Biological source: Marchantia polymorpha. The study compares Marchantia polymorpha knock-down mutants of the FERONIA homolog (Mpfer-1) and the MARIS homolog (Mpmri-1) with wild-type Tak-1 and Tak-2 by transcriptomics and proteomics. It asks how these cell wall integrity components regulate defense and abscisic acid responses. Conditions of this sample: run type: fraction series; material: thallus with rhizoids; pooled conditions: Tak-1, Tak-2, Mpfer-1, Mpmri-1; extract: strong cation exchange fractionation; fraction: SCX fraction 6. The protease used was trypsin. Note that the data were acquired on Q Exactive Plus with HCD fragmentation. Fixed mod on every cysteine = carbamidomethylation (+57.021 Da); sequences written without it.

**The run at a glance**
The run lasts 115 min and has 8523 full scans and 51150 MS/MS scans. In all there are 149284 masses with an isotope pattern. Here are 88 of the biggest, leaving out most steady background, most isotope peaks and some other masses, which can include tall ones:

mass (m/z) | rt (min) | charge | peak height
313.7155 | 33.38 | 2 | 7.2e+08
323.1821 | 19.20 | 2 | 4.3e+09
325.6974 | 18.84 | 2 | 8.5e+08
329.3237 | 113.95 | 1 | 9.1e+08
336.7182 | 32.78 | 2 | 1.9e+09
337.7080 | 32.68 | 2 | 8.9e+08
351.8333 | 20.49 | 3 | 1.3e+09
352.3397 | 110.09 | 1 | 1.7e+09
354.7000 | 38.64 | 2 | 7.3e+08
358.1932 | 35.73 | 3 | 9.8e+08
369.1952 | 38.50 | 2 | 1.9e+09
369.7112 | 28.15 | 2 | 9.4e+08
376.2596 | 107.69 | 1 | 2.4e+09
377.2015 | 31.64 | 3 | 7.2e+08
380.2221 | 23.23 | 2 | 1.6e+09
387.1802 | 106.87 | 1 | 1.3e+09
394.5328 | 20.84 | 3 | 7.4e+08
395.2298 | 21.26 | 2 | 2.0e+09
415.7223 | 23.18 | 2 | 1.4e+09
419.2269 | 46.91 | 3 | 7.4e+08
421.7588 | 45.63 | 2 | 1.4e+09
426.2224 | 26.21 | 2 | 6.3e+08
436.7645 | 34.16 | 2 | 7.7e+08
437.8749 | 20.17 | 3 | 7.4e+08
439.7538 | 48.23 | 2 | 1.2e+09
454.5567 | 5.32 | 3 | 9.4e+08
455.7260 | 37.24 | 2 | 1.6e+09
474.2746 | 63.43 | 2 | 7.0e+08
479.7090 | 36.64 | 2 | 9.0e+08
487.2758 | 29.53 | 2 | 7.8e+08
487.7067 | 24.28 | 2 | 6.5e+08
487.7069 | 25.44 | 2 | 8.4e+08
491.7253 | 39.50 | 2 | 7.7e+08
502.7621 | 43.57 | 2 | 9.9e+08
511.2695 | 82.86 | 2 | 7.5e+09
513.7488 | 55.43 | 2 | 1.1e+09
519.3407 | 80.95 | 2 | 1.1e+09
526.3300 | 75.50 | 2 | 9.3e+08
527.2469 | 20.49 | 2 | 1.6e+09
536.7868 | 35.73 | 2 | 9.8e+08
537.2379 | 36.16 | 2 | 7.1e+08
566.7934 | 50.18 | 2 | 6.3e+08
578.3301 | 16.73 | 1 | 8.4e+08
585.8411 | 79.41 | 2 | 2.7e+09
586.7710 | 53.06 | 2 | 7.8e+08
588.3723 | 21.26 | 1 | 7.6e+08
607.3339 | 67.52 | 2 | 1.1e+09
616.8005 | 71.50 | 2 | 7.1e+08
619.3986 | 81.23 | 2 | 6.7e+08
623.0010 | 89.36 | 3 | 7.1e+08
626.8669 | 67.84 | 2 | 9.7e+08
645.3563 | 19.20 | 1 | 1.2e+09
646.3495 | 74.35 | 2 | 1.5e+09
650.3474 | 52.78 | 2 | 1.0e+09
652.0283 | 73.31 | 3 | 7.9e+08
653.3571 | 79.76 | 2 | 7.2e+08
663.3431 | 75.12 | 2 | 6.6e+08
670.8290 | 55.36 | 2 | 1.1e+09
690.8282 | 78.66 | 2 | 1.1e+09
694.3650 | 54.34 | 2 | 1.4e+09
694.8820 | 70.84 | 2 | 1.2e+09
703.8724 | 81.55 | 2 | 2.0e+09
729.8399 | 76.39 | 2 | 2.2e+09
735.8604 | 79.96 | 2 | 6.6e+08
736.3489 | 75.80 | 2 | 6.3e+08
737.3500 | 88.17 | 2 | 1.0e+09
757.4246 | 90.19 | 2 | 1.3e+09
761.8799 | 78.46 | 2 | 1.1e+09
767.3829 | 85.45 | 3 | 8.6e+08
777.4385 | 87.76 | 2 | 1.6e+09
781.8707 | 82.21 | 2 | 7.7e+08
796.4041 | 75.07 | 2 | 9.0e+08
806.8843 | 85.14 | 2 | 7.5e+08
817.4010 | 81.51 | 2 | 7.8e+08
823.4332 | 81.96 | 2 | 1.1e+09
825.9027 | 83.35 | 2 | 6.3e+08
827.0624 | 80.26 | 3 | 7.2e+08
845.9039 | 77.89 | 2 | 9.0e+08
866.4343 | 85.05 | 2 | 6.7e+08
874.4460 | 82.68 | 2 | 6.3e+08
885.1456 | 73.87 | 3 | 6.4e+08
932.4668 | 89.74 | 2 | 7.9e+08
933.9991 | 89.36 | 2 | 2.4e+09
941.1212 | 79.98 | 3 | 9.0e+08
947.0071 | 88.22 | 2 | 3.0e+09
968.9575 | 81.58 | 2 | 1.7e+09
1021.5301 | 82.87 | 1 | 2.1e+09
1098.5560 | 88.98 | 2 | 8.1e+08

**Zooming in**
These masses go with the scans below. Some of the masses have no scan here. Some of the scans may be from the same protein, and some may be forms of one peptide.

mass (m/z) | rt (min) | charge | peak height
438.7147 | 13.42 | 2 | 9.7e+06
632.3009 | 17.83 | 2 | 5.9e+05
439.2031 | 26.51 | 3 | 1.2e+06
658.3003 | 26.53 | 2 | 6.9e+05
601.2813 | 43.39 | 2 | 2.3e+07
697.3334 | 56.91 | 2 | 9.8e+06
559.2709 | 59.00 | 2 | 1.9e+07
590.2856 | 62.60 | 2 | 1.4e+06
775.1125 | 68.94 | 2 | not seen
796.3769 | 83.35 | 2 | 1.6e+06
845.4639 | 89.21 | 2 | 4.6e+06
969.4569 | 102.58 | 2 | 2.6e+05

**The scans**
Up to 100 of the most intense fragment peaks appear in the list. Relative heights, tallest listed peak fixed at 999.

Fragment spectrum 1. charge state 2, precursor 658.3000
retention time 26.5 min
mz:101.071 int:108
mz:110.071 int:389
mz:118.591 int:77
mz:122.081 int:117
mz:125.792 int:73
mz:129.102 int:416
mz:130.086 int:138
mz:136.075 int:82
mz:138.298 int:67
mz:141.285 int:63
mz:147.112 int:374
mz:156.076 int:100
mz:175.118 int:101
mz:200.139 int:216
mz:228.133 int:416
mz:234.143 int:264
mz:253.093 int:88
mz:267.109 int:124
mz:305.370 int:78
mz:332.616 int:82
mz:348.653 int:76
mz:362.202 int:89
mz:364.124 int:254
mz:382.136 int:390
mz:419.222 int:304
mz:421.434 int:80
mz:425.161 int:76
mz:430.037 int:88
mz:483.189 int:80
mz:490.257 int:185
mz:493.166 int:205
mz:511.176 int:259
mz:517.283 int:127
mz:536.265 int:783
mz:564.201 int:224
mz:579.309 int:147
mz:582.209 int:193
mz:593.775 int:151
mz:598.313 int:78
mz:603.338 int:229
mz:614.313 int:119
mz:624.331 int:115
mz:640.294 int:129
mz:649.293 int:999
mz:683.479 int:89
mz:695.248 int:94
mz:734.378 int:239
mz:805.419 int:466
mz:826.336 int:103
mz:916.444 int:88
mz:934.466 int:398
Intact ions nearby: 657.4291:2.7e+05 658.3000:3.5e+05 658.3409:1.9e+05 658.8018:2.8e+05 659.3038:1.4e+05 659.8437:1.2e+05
Top hit: EDHEAMLAGGASK [very high, 99%]
Protein: SET domain-containing protein (Mp_6g09500, A0AAF6BQ92)
Ions assigned:
y1+ 147.112
y2+ 234.143
y4+ 362.202
y5+ 419.222
y6+ 490.257
y7+ 603.338
y8+ 734.378
y9+ 805.419
y10+ 934.466
y11++ 536.265
y12++ 593.775
b3+ 382.136
b4+ 511.176
b5+ 582.209
b7+ 826.336
y1-H2O+ 129.102
y1-NH3+ 130.086
y10-H2O+ 916.444
b3-H2O+ 364.124
b4-H2O+ 493.166
b5-H2O+ 564.201
b6-H2O+ 695.248
parent-H2O++ 649.293
DH internal 253.093
HE internal 267.109
immonium H 110.071

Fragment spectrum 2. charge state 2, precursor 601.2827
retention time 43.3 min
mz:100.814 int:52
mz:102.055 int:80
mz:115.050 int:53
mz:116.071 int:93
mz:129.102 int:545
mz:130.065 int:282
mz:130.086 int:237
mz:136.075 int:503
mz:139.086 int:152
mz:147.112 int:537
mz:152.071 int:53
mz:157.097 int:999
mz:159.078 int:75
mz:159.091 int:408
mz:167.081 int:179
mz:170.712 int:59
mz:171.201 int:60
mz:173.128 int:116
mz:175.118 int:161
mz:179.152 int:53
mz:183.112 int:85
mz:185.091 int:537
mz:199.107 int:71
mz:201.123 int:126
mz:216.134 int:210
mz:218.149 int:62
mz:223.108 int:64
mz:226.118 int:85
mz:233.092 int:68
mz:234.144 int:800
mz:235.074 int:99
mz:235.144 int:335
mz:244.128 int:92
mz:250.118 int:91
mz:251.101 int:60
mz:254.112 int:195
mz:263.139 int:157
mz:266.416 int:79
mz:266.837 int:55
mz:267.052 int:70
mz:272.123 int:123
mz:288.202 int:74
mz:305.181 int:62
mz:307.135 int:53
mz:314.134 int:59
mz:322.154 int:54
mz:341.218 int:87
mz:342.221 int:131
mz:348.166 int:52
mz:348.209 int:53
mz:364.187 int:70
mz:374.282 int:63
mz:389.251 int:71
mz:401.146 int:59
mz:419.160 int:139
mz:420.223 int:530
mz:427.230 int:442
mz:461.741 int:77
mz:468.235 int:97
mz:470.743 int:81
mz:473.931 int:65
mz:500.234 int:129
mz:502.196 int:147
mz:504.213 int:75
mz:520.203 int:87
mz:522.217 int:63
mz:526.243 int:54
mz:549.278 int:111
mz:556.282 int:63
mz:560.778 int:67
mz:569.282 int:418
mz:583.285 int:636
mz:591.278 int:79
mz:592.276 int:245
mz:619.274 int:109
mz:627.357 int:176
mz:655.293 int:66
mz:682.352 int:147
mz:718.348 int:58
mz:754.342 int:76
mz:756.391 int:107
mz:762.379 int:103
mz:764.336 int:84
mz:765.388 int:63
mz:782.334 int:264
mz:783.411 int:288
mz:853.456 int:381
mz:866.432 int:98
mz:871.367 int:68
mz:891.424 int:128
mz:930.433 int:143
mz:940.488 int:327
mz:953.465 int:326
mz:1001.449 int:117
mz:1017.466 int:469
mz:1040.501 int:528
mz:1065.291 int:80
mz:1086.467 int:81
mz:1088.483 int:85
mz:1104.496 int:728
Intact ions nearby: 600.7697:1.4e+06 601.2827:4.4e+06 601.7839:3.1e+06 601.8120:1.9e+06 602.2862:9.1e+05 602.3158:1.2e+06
Top hit: no reliable match

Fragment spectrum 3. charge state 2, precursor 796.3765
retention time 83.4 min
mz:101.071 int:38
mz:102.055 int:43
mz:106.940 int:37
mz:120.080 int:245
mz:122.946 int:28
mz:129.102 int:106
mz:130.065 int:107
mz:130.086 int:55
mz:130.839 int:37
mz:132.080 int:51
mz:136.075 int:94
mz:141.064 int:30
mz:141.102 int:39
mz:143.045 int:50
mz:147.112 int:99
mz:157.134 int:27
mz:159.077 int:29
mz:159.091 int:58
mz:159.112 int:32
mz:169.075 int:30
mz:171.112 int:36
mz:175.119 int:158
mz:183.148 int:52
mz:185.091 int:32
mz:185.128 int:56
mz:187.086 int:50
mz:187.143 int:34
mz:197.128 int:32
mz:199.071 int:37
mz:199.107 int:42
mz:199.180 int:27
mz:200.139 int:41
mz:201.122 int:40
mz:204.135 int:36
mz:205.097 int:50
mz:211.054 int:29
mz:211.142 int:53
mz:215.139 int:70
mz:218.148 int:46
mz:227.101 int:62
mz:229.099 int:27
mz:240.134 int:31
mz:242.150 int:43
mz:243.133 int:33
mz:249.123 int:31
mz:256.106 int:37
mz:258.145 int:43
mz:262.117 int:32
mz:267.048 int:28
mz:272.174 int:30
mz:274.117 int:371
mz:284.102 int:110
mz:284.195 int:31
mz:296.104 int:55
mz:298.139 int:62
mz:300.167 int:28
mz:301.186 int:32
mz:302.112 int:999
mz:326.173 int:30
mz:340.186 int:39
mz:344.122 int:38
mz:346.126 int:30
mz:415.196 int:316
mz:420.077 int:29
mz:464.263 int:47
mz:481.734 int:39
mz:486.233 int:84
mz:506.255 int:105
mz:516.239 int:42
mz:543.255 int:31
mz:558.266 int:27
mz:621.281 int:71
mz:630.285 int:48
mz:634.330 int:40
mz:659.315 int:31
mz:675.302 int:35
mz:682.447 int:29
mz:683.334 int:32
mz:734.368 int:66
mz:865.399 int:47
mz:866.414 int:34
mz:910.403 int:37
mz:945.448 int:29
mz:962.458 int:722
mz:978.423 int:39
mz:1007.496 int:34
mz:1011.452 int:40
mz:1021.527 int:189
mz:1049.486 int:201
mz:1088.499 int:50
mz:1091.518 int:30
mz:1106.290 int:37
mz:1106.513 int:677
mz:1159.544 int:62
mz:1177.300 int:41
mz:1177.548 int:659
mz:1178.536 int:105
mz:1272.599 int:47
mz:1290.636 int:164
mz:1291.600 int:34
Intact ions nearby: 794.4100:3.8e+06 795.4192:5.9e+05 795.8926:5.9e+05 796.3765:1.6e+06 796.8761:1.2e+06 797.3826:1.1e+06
Top hit: DWLAGSPMLDTTER [very high, 99%]
Protein: SET domain-containing protein (Mp_6g09500, A0AAF6BQ92)
Ions assigned:
y1+ 175.119
y4+ 506.255
y5+ 621.281
y6+ 734.368
y7+ 865.399
y8+ 962.458
y8++ 481.734
y9+ 1049.486
y10+ 1106.513
y11+ 1177.548
y12+ 1290.636
b2+ 302.112
b3+ 415.196
b4+ 486.233
b5+ 543.255
b6+ 630.285
y9-H2O++ 516.239
y10-H2O+ 1088.499
y11-H2O+ 1159.544
b2-H2O+ 284.102
a2+ 274.117
LA-CO internal 157.134
SP internal 185.091
LA internal 185.128
PM internal 229.099
LAG internal 242.150
immonium E 102.055
immonium W 159.091

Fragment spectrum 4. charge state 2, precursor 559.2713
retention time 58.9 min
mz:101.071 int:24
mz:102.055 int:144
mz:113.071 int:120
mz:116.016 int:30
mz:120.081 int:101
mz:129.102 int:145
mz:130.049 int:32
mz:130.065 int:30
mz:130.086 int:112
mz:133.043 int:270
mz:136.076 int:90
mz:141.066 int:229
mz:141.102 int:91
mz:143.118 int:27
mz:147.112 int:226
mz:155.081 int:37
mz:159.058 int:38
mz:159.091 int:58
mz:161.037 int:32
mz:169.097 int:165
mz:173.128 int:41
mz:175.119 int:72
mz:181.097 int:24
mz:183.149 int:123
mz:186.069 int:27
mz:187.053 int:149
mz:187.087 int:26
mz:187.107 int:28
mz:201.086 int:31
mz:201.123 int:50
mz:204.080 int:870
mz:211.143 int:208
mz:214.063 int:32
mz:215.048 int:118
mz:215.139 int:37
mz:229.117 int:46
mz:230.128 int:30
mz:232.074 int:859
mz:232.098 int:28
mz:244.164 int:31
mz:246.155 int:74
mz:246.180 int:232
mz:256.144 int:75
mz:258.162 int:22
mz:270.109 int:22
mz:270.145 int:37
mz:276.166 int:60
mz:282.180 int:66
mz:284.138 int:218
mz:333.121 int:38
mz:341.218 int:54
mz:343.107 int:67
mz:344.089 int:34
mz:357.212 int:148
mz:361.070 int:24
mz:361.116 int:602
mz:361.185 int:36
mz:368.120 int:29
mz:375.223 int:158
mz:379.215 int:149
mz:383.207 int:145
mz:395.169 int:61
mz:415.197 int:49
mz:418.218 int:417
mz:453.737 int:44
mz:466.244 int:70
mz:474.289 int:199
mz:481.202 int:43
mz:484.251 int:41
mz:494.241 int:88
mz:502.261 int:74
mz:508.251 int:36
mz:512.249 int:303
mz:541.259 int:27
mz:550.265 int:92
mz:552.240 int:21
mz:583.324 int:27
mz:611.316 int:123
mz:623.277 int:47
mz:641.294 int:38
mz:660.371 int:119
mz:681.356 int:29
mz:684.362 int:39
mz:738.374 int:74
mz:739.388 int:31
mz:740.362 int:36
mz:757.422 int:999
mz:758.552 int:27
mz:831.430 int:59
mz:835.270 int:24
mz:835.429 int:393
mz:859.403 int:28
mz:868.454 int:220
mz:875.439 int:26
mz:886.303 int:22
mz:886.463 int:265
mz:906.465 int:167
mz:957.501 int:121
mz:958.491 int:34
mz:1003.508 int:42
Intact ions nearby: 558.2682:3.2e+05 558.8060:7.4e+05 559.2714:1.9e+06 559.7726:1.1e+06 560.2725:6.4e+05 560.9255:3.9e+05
Top hit: CAEPWVEVK [very high, 99%]
Protein: PsbP C-terminal domain-containing protein (MARPO_0008s0145, A0A2R6XMQ8)
Ions assigned:
y1+ 147.112
y2+ 246.180
y3+ 375.223
y4+ 474.289
y5+ 660.371
y6+ 757.422
y6++ 379.215
y7+ 886.463
y8+ 957.501
b2+ 232.074
b3+ 361.116
y1-H2O+ 129.102
y1-NH3+ 130.086
y3-H2O+ 357.212
y7-H2O+ 868.454
b2-H2O+ 214.063
b3-H2O+ 343.107
a1+ 133.043
a2+ 204.080
a3+ 333.121
parent-H2O++ 550.265
AE internal 201.086
VE-CO internal 201.123
VE internal 229.117
PW-CO internal 256.144
PW internal 284.138
PWV internal 383.207
WVE internal 415.197
EPWV internal 512.249
PWVEV internal 611.316
immonium E 102.055
immonium W 159.091

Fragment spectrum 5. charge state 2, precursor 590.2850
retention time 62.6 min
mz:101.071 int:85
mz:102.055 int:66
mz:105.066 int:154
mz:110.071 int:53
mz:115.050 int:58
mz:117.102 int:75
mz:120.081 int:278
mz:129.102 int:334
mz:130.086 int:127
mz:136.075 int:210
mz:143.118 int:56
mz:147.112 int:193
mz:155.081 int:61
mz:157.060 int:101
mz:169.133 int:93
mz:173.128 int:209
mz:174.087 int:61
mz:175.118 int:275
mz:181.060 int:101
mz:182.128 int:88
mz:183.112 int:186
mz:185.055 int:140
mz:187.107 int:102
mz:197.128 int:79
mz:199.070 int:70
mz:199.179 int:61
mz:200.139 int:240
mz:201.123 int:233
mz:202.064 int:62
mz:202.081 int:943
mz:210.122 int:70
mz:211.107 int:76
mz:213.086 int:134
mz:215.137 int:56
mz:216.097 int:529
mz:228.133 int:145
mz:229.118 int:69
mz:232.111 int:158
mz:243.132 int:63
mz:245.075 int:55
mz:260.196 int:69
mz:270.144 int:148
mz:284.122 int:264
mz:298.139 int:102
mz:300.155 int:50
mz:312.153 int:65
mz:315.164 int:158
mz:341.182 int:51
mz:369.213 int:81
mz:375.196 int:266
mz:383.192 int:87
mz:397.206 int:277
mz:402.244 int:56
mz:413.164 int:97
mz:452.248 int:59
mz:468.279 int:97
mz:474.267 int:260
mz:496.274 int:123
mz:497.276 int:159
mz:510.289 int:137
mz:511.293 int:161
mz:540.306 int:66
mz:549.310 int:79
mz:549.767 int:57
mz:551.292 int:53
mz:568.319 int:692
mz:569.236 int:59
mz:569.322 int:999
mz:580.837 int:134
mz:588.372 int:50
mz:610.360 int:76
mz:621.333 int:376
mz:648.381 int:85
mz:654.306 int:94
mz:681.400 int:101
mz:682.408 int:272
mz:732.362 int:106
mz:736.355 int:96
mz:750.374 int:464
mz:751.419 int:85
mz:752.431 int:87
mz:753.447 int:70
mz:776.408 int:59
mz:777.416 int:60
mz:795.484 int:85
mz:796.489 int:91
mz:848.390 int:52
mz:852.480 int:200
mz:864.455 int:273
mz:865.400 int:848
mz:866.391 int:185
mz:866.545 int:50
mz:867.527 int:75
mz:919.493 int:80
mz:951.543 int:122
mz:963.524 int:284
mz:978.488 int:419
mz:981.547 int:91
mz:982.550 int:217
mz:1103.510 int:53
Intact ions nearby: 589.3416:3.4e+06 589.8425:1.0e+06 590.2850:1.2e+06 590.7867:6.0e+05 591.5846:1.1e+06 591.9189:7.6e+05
Top hit: SNLDEFVAER [very high, 99%]
Protein: J domain-containing protein (MARPO_0055s0055, A0A2R6WV98)
Ions assigned:
y1+ 175.118
y3+ 375.196
y4+ 474.267
y5+ 621.333
y6+ 750.374
y7+ 865.400
y8+ 978.488
b2+ 202.081
b3+ 315.164
y6-H2O+ 732.362
b2-NH3+ 185.055
b3-NH3+ 298.139
b4-NH3+ 413.164
a2+ 174.087
VAE internal 300.155
immonium E 102.055
immonium F 120.081
Looks chimeric with: VPDALIPPAGAR (2+), giving b2+ 197.128, b3+ 312.153, b4+ 383.192, b5+ 496.274, y6+ 568.319, y7+ 681.400

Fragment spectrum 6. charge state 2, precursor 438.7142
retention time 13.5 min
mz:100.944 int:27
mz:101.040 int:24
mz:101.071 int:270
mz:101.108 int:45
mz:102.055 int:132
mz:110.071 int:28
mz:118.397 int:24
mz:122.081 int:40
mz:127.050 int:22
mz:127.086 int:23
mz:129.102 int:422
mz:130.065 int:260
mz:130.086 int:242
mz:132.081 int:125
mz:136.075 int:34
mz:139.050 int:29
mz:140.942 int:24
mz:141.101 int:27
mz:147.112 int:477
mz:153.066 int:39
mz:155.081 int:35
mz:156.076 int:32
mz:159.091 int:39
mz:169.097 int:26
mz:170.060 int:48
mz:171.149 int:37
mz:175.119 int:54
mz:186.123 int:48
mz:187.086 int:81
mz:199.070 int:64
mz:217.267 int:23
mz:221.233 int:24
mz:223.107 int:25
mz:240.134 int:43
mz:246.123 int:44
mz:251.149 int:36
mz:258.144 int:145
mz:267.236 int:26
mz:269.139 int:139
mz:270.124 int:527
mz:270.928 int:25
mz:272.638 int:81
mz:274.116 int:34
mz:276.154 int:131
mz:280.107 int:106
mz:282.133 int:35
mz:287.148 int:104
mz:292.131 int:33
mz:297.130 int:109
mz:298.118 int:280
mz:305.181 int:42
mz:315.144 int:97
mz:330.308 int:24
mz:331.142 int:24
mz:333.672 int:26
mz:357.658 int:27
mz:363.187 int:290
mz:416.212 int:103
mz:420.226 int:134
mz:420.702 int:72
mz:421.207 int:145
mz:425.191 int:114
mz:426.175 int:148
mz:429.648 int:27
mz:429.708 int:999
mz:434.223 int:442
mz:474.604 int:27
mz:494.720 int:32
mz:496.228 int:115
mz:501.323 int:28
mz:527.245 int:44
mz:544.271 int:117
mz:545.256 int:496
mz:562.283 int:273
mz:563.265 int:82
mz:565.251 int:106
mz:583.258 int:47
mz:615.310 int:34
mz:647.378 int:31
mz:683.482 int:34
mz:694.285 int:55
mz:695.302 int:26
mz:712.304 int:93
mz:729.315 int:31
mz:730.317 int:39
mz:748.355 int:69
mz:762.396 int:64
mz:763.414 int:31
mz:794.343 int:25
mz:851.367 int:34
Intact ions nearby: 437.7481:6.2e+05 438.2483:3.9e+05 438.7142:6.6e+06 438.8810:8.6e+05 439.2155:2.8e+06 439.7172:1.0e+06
Top hit: QWQASEK [very high, 99%]
Protein: PsbP C-terminal domain-containing protein (MARPO_0008s0145, A0A2R6XMQ8)
Ions assigned:
y1+ 147.112
y2+ 276.154
y3+ 363.187
y4+ 434.223
y5+ 562.283
y6+ 748.355
b2+ 315.144
b6+ 730.317
y1-H2O+ 129.102
y1-NH3+ 130.086
y2-H2O+ 258.144
y4-H2O+ 416.212
y5-H2O+ 544.271
y5-NH3+ 545.256
y5-H2O++ 272.638
b2-H2O+ 297.130
b2-NH3+ 298.118
b3-H2O+ 425.191
b3-NH3+ 426.175
b4-H2O+ 496.228
b5-H2O+ 583.258
b6-H2O+ 712.304
a1+ 101.071
a2+ 287.148
parent-H2O++ 429.708
immonium K 101.108
immonium E 102.055
immonium W 159.091

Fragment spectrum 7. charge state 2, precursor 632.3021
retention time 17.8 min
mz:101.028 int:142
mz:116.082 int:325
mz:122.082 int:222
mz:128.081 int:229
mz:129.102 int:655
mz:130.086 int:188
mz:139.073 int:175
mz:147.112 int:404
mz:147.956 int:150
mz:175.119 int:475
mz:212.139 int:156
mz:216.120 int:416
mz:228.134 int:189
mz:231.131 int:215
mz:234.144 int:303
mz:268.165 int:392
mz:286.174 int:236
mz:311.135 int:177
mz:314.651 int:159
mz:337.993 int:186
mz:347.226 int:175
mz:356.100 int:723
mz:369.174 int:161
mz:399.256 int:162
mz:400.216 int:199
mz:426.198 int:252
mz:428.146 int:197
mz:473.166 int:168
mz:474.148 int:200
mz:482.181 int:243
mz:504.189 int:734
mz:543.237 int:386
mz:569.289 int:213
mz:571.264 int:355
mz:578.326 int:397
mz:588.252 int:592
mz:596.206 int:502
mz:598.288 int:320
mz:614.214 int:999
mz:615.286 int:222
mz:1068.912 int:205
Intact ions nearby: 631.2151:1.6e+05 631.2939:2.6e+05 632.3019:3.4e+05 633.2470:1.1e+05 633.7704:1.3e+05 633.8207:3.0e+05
Top hit: unassigned

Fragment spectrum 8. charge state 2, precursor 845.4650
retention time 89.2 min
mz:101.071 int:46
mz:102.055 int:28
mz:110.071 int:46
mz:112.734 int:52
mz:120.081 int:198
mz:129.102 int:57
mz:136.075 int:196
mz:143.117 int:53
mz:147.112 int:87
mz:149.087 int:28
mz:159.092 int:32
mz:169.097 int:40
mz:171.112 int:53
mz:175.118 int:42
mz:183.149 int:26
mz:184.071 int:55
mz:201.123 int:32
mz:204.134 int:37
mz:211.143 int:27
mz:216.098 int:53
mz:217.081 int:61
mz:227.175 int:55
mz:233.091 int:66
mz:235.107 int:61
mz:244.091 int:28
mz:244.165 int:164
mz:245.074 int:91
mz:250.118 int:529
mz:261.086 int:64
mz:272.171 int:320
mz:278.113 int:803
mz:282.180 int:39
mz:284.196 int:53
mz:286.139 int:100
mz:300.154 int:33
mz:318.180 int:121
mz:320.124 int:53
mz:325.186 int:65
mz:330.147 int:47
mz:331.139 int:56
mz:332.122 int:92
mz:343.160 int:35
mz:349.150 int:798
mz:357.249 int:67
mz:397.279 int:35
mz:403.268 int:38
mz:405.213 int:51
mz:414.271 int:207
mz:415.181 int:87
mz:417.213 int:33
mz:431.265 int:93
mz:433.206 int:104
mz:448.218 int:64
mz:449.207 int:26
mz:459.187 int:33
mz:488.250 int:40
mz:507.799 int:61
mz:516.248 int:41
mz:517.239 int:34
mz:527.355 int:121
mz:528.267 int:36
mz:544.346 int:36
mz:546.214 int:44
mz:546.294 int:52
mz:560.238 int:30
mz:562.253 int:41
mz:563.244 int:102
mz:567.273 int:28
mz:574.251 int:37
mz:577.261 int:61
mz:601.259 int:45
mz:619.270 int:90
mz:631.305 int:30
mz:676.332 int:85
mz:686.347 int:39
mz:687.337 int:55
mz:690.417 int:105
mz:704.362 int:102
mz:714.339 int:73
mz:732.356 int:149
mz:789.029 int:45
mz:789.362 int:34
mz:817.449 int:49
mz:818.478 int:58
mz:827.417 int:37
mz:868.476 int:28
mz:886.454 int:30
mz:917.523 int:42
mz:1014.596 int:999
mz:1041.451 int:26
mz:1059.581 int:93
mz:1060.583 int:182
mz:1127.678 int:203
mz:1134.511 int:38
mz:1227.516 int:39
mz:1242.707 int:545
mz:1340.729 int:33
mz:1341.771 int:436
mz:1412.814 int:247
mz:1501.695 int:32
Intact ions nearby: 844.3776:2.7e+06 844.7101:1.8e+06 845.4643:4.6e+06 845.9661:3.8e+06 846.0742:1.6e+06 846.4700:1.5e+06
Top hit: NYAVDLPVQYLGPLK [very high, 99%]
Protein: SET domain-containing protein (Mp_6g09500, A0AAF6BQ92)
Ions assigned:
y1+ 147.112
y3+ 357.249
y4+ 414.271
y5+ 527.355
y6+ 690.417
y7+ 818.478
y9+ 1014.596
y9++ 507.799
y10+ 1127.678
y11+ 1242.707
y12+ 1341.771
y13+ 1412.814
b2+ 278.113
b3+ 349.150
b4+ 448.218
b5+ 563.244
b6+ 676.332
y1-H2O+ 129.102
b2-NH3+ 261.086
b3-H2O+ 331.139
b3-NH3+ 332.122
b5-NH3+ 546.214
a2+ 250.118
AV-CO internal 143.117
AV internal 171.112
LP-CO internal 183.149
LP internal 211.143
YA internal 235.107
AVD internal 286.139
PVQ internal 325.186
QYL internal 405.213
PVQY internal 488.250
immonium Q 101.071
immonium Y 136.075

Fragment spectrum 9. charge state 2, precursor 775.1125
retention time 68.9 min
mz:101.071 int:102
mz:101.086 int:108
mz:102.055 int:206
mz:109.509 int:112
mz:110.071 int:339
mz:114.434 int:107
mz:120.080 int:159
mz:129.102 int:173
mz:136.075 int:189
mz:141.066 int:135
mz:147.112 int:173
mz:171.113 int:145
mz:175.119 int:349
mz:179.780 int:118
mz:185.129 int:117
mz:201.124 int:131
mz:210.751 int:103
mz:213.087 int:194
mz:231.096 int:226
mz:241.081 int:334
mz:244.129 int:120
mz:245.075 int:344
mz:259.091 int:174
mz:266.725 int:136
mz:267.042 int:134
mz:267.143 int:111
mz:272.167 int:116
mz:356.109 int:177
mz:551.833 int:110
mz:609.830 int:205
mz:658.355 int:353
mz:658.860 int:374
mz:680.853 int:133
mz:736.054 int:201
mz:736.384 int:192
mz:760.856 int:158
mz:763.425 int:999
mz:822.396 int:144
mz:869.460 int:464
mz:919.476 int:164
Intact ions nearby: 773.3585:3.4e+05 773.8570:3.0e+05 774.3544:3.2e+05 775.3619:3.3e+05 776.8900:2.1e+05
Top hit: no peptide assigned

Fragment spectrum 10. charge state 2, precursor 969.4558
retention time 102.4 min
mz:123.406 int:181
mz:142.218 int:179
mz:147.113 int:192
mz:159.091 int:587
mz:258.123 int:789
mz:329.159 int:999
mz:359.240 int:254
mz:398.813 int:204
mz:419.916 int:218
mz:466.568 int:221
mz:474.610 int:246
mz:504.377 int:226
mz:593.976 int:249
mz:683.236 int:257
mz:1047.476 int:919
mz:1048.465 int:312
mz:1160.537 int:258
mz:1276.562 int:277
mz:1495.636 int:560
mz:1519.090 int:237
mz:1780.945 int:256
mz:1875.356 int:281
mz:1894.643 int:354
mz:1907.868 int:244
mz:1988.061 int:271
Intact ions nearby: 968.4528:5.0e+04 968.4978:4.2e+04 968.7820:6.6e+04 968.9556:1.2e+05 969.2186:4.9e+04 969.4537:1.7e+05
Top hit: no confident match

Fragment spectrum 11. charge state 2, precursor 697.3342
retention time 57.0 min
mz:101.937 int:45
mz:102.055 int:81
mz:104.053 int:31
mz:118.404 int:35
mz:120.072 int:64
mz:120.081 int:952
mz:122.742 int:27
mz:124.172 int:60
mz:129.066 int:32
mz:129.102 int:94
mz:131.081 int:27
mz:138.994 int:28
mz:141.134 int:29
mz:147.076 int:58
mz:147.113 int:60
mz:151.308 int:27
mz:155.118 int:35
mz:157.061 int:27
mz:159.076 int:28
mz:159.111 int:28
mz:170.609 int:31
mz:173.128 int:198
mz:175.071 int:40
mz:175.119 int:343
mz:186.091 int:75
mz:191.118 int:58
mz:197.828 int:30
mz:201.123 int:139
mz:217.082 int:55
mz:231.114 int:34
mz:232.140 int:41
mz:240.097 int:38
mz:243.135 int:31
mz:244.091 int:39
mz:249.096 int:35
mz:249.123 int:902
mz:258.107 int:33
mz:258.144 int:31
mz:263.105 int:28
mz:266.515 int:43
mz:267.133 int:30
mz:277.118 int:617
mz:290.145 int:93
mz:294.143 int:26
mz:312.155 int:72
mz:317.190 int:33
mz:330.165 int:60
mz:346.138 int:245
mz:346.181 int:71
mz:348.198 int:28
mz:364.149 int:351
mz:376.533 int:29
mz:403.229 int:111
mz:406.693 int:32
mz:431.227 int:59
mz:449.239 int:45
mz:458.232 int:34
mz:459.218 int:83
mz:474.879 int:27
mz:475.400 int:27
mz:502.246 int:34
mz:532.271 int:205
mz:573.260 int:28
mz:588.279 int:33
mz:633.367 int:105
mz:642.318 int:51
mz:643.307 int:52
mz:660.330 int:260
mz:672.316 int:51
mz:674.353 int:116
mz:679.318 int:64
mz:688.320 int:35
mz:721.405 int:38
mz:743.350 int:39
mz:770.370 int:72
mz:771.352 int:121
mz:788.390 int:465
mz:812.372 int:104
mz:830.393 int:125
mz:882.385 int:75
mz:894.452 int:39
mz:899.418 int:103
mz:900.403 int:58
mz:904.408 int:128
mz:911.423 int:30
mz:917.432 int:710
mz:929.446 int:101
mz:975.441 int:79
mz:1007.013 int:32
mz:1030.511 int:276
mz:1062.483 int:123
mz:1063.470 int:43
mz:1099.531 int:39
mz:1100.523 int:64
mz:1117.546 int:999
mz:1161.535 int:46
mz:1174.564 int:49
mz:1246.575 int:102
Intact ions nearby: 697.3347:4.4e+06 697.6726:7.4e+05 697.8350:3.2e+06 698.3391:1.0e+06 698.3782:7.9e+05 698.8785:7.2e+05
Top hit: FESLEQQELDR [very high, 99%]
Protein: Golgi apparatus membrane protein TVP23 (Mp_4g19720, A0AAF6BBQ2)
Ions assigned:
y1+ 175.119
y2+ 290.145
y3+ 403.229
y4+ 532.271
y5+ 660.330
y6+ 788.390
y7+ 917.432
y7++ 459.218
y8+ 1030.511
y9+ 1117.546
y10+ 1246.575
b2+ 277.118
b3+ 364.149
y5-H2O+ 642.318
y5-NH3+ 643.307
y6-H2O+ 770.370
y7-H2O+ 899.418
y7-NH3+ 900.403
y9-H2O+ 1099.531
y9-NH3+ 1100.523
b3-H2O+ 346.138
a2+ 249.123
parent-H2O++ 688.320
SL-CO internal 173.128
SL internal 201.123
ES internal 217.082
EQ-H2O internal 240.097
LE internal 243.135
EQ internal 258.107
ESL-H2O internal 312.155
ESL internal 330.165
immonium E 102.055
immonium F 120.081

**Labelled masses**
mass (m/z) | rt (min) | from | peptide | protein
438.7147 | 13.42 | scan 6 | QWQASEK | PsbP C-terminal domain-containing protein (A0A2R6XMQ8)
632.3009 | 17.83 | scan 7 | unassigned | -
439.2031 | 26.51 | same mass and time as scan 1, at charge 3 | EDHEAMLAGGASK | SET domain-containing protein (A0AAF6BQ92)
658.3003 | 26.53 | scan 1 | EDHEAMLAGGASK | SET domain-containing protein (A0AAF6BQ92)
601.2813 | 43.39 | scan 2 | unassigned | -
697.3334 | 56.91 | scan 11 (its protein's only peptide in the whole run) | FESLEQQELDR | Golgi apparatus membrane protein TVP23 (A0AAF6BBQ2) (rests on one peptide)
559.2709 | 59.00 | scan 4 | CAEPWVEVK | PsbP C-terminal domain-containing protein (A0A2R6XMQ8)
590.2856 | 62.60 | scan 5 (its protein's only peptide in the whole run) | SNLDEFVAER | J domain-containing protein (A0A2R6WV98) (rests on one peptide)
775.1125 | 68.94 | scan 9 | unassigned | -
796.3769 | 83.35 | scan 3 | DWLAGSPMLDTTER | SET domain-containing protein (A0AAF6BQ92)
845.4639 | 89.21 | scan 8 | NYAVDLPVQYLGPLK | SET domain-containing protein (A0AAF6BQ92)
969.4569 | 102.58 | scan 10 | unassigned | -

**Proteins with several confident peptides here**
- Scans 1, 3 and 8: 3 peptides of SET domain-containing protein (Mp_6g09500, A0AAF6BQ92). These scans cover residues 168-181, 188-200 and 315-329 of its 494 residues.
- Scans 4 and 6: 2 peptides of PsbP C-terminal domain-containing protein (MARPO_0008s0145, A0A2R6XMQ8). These scans cover residues 150-158 and 263-269 of its 280 residues.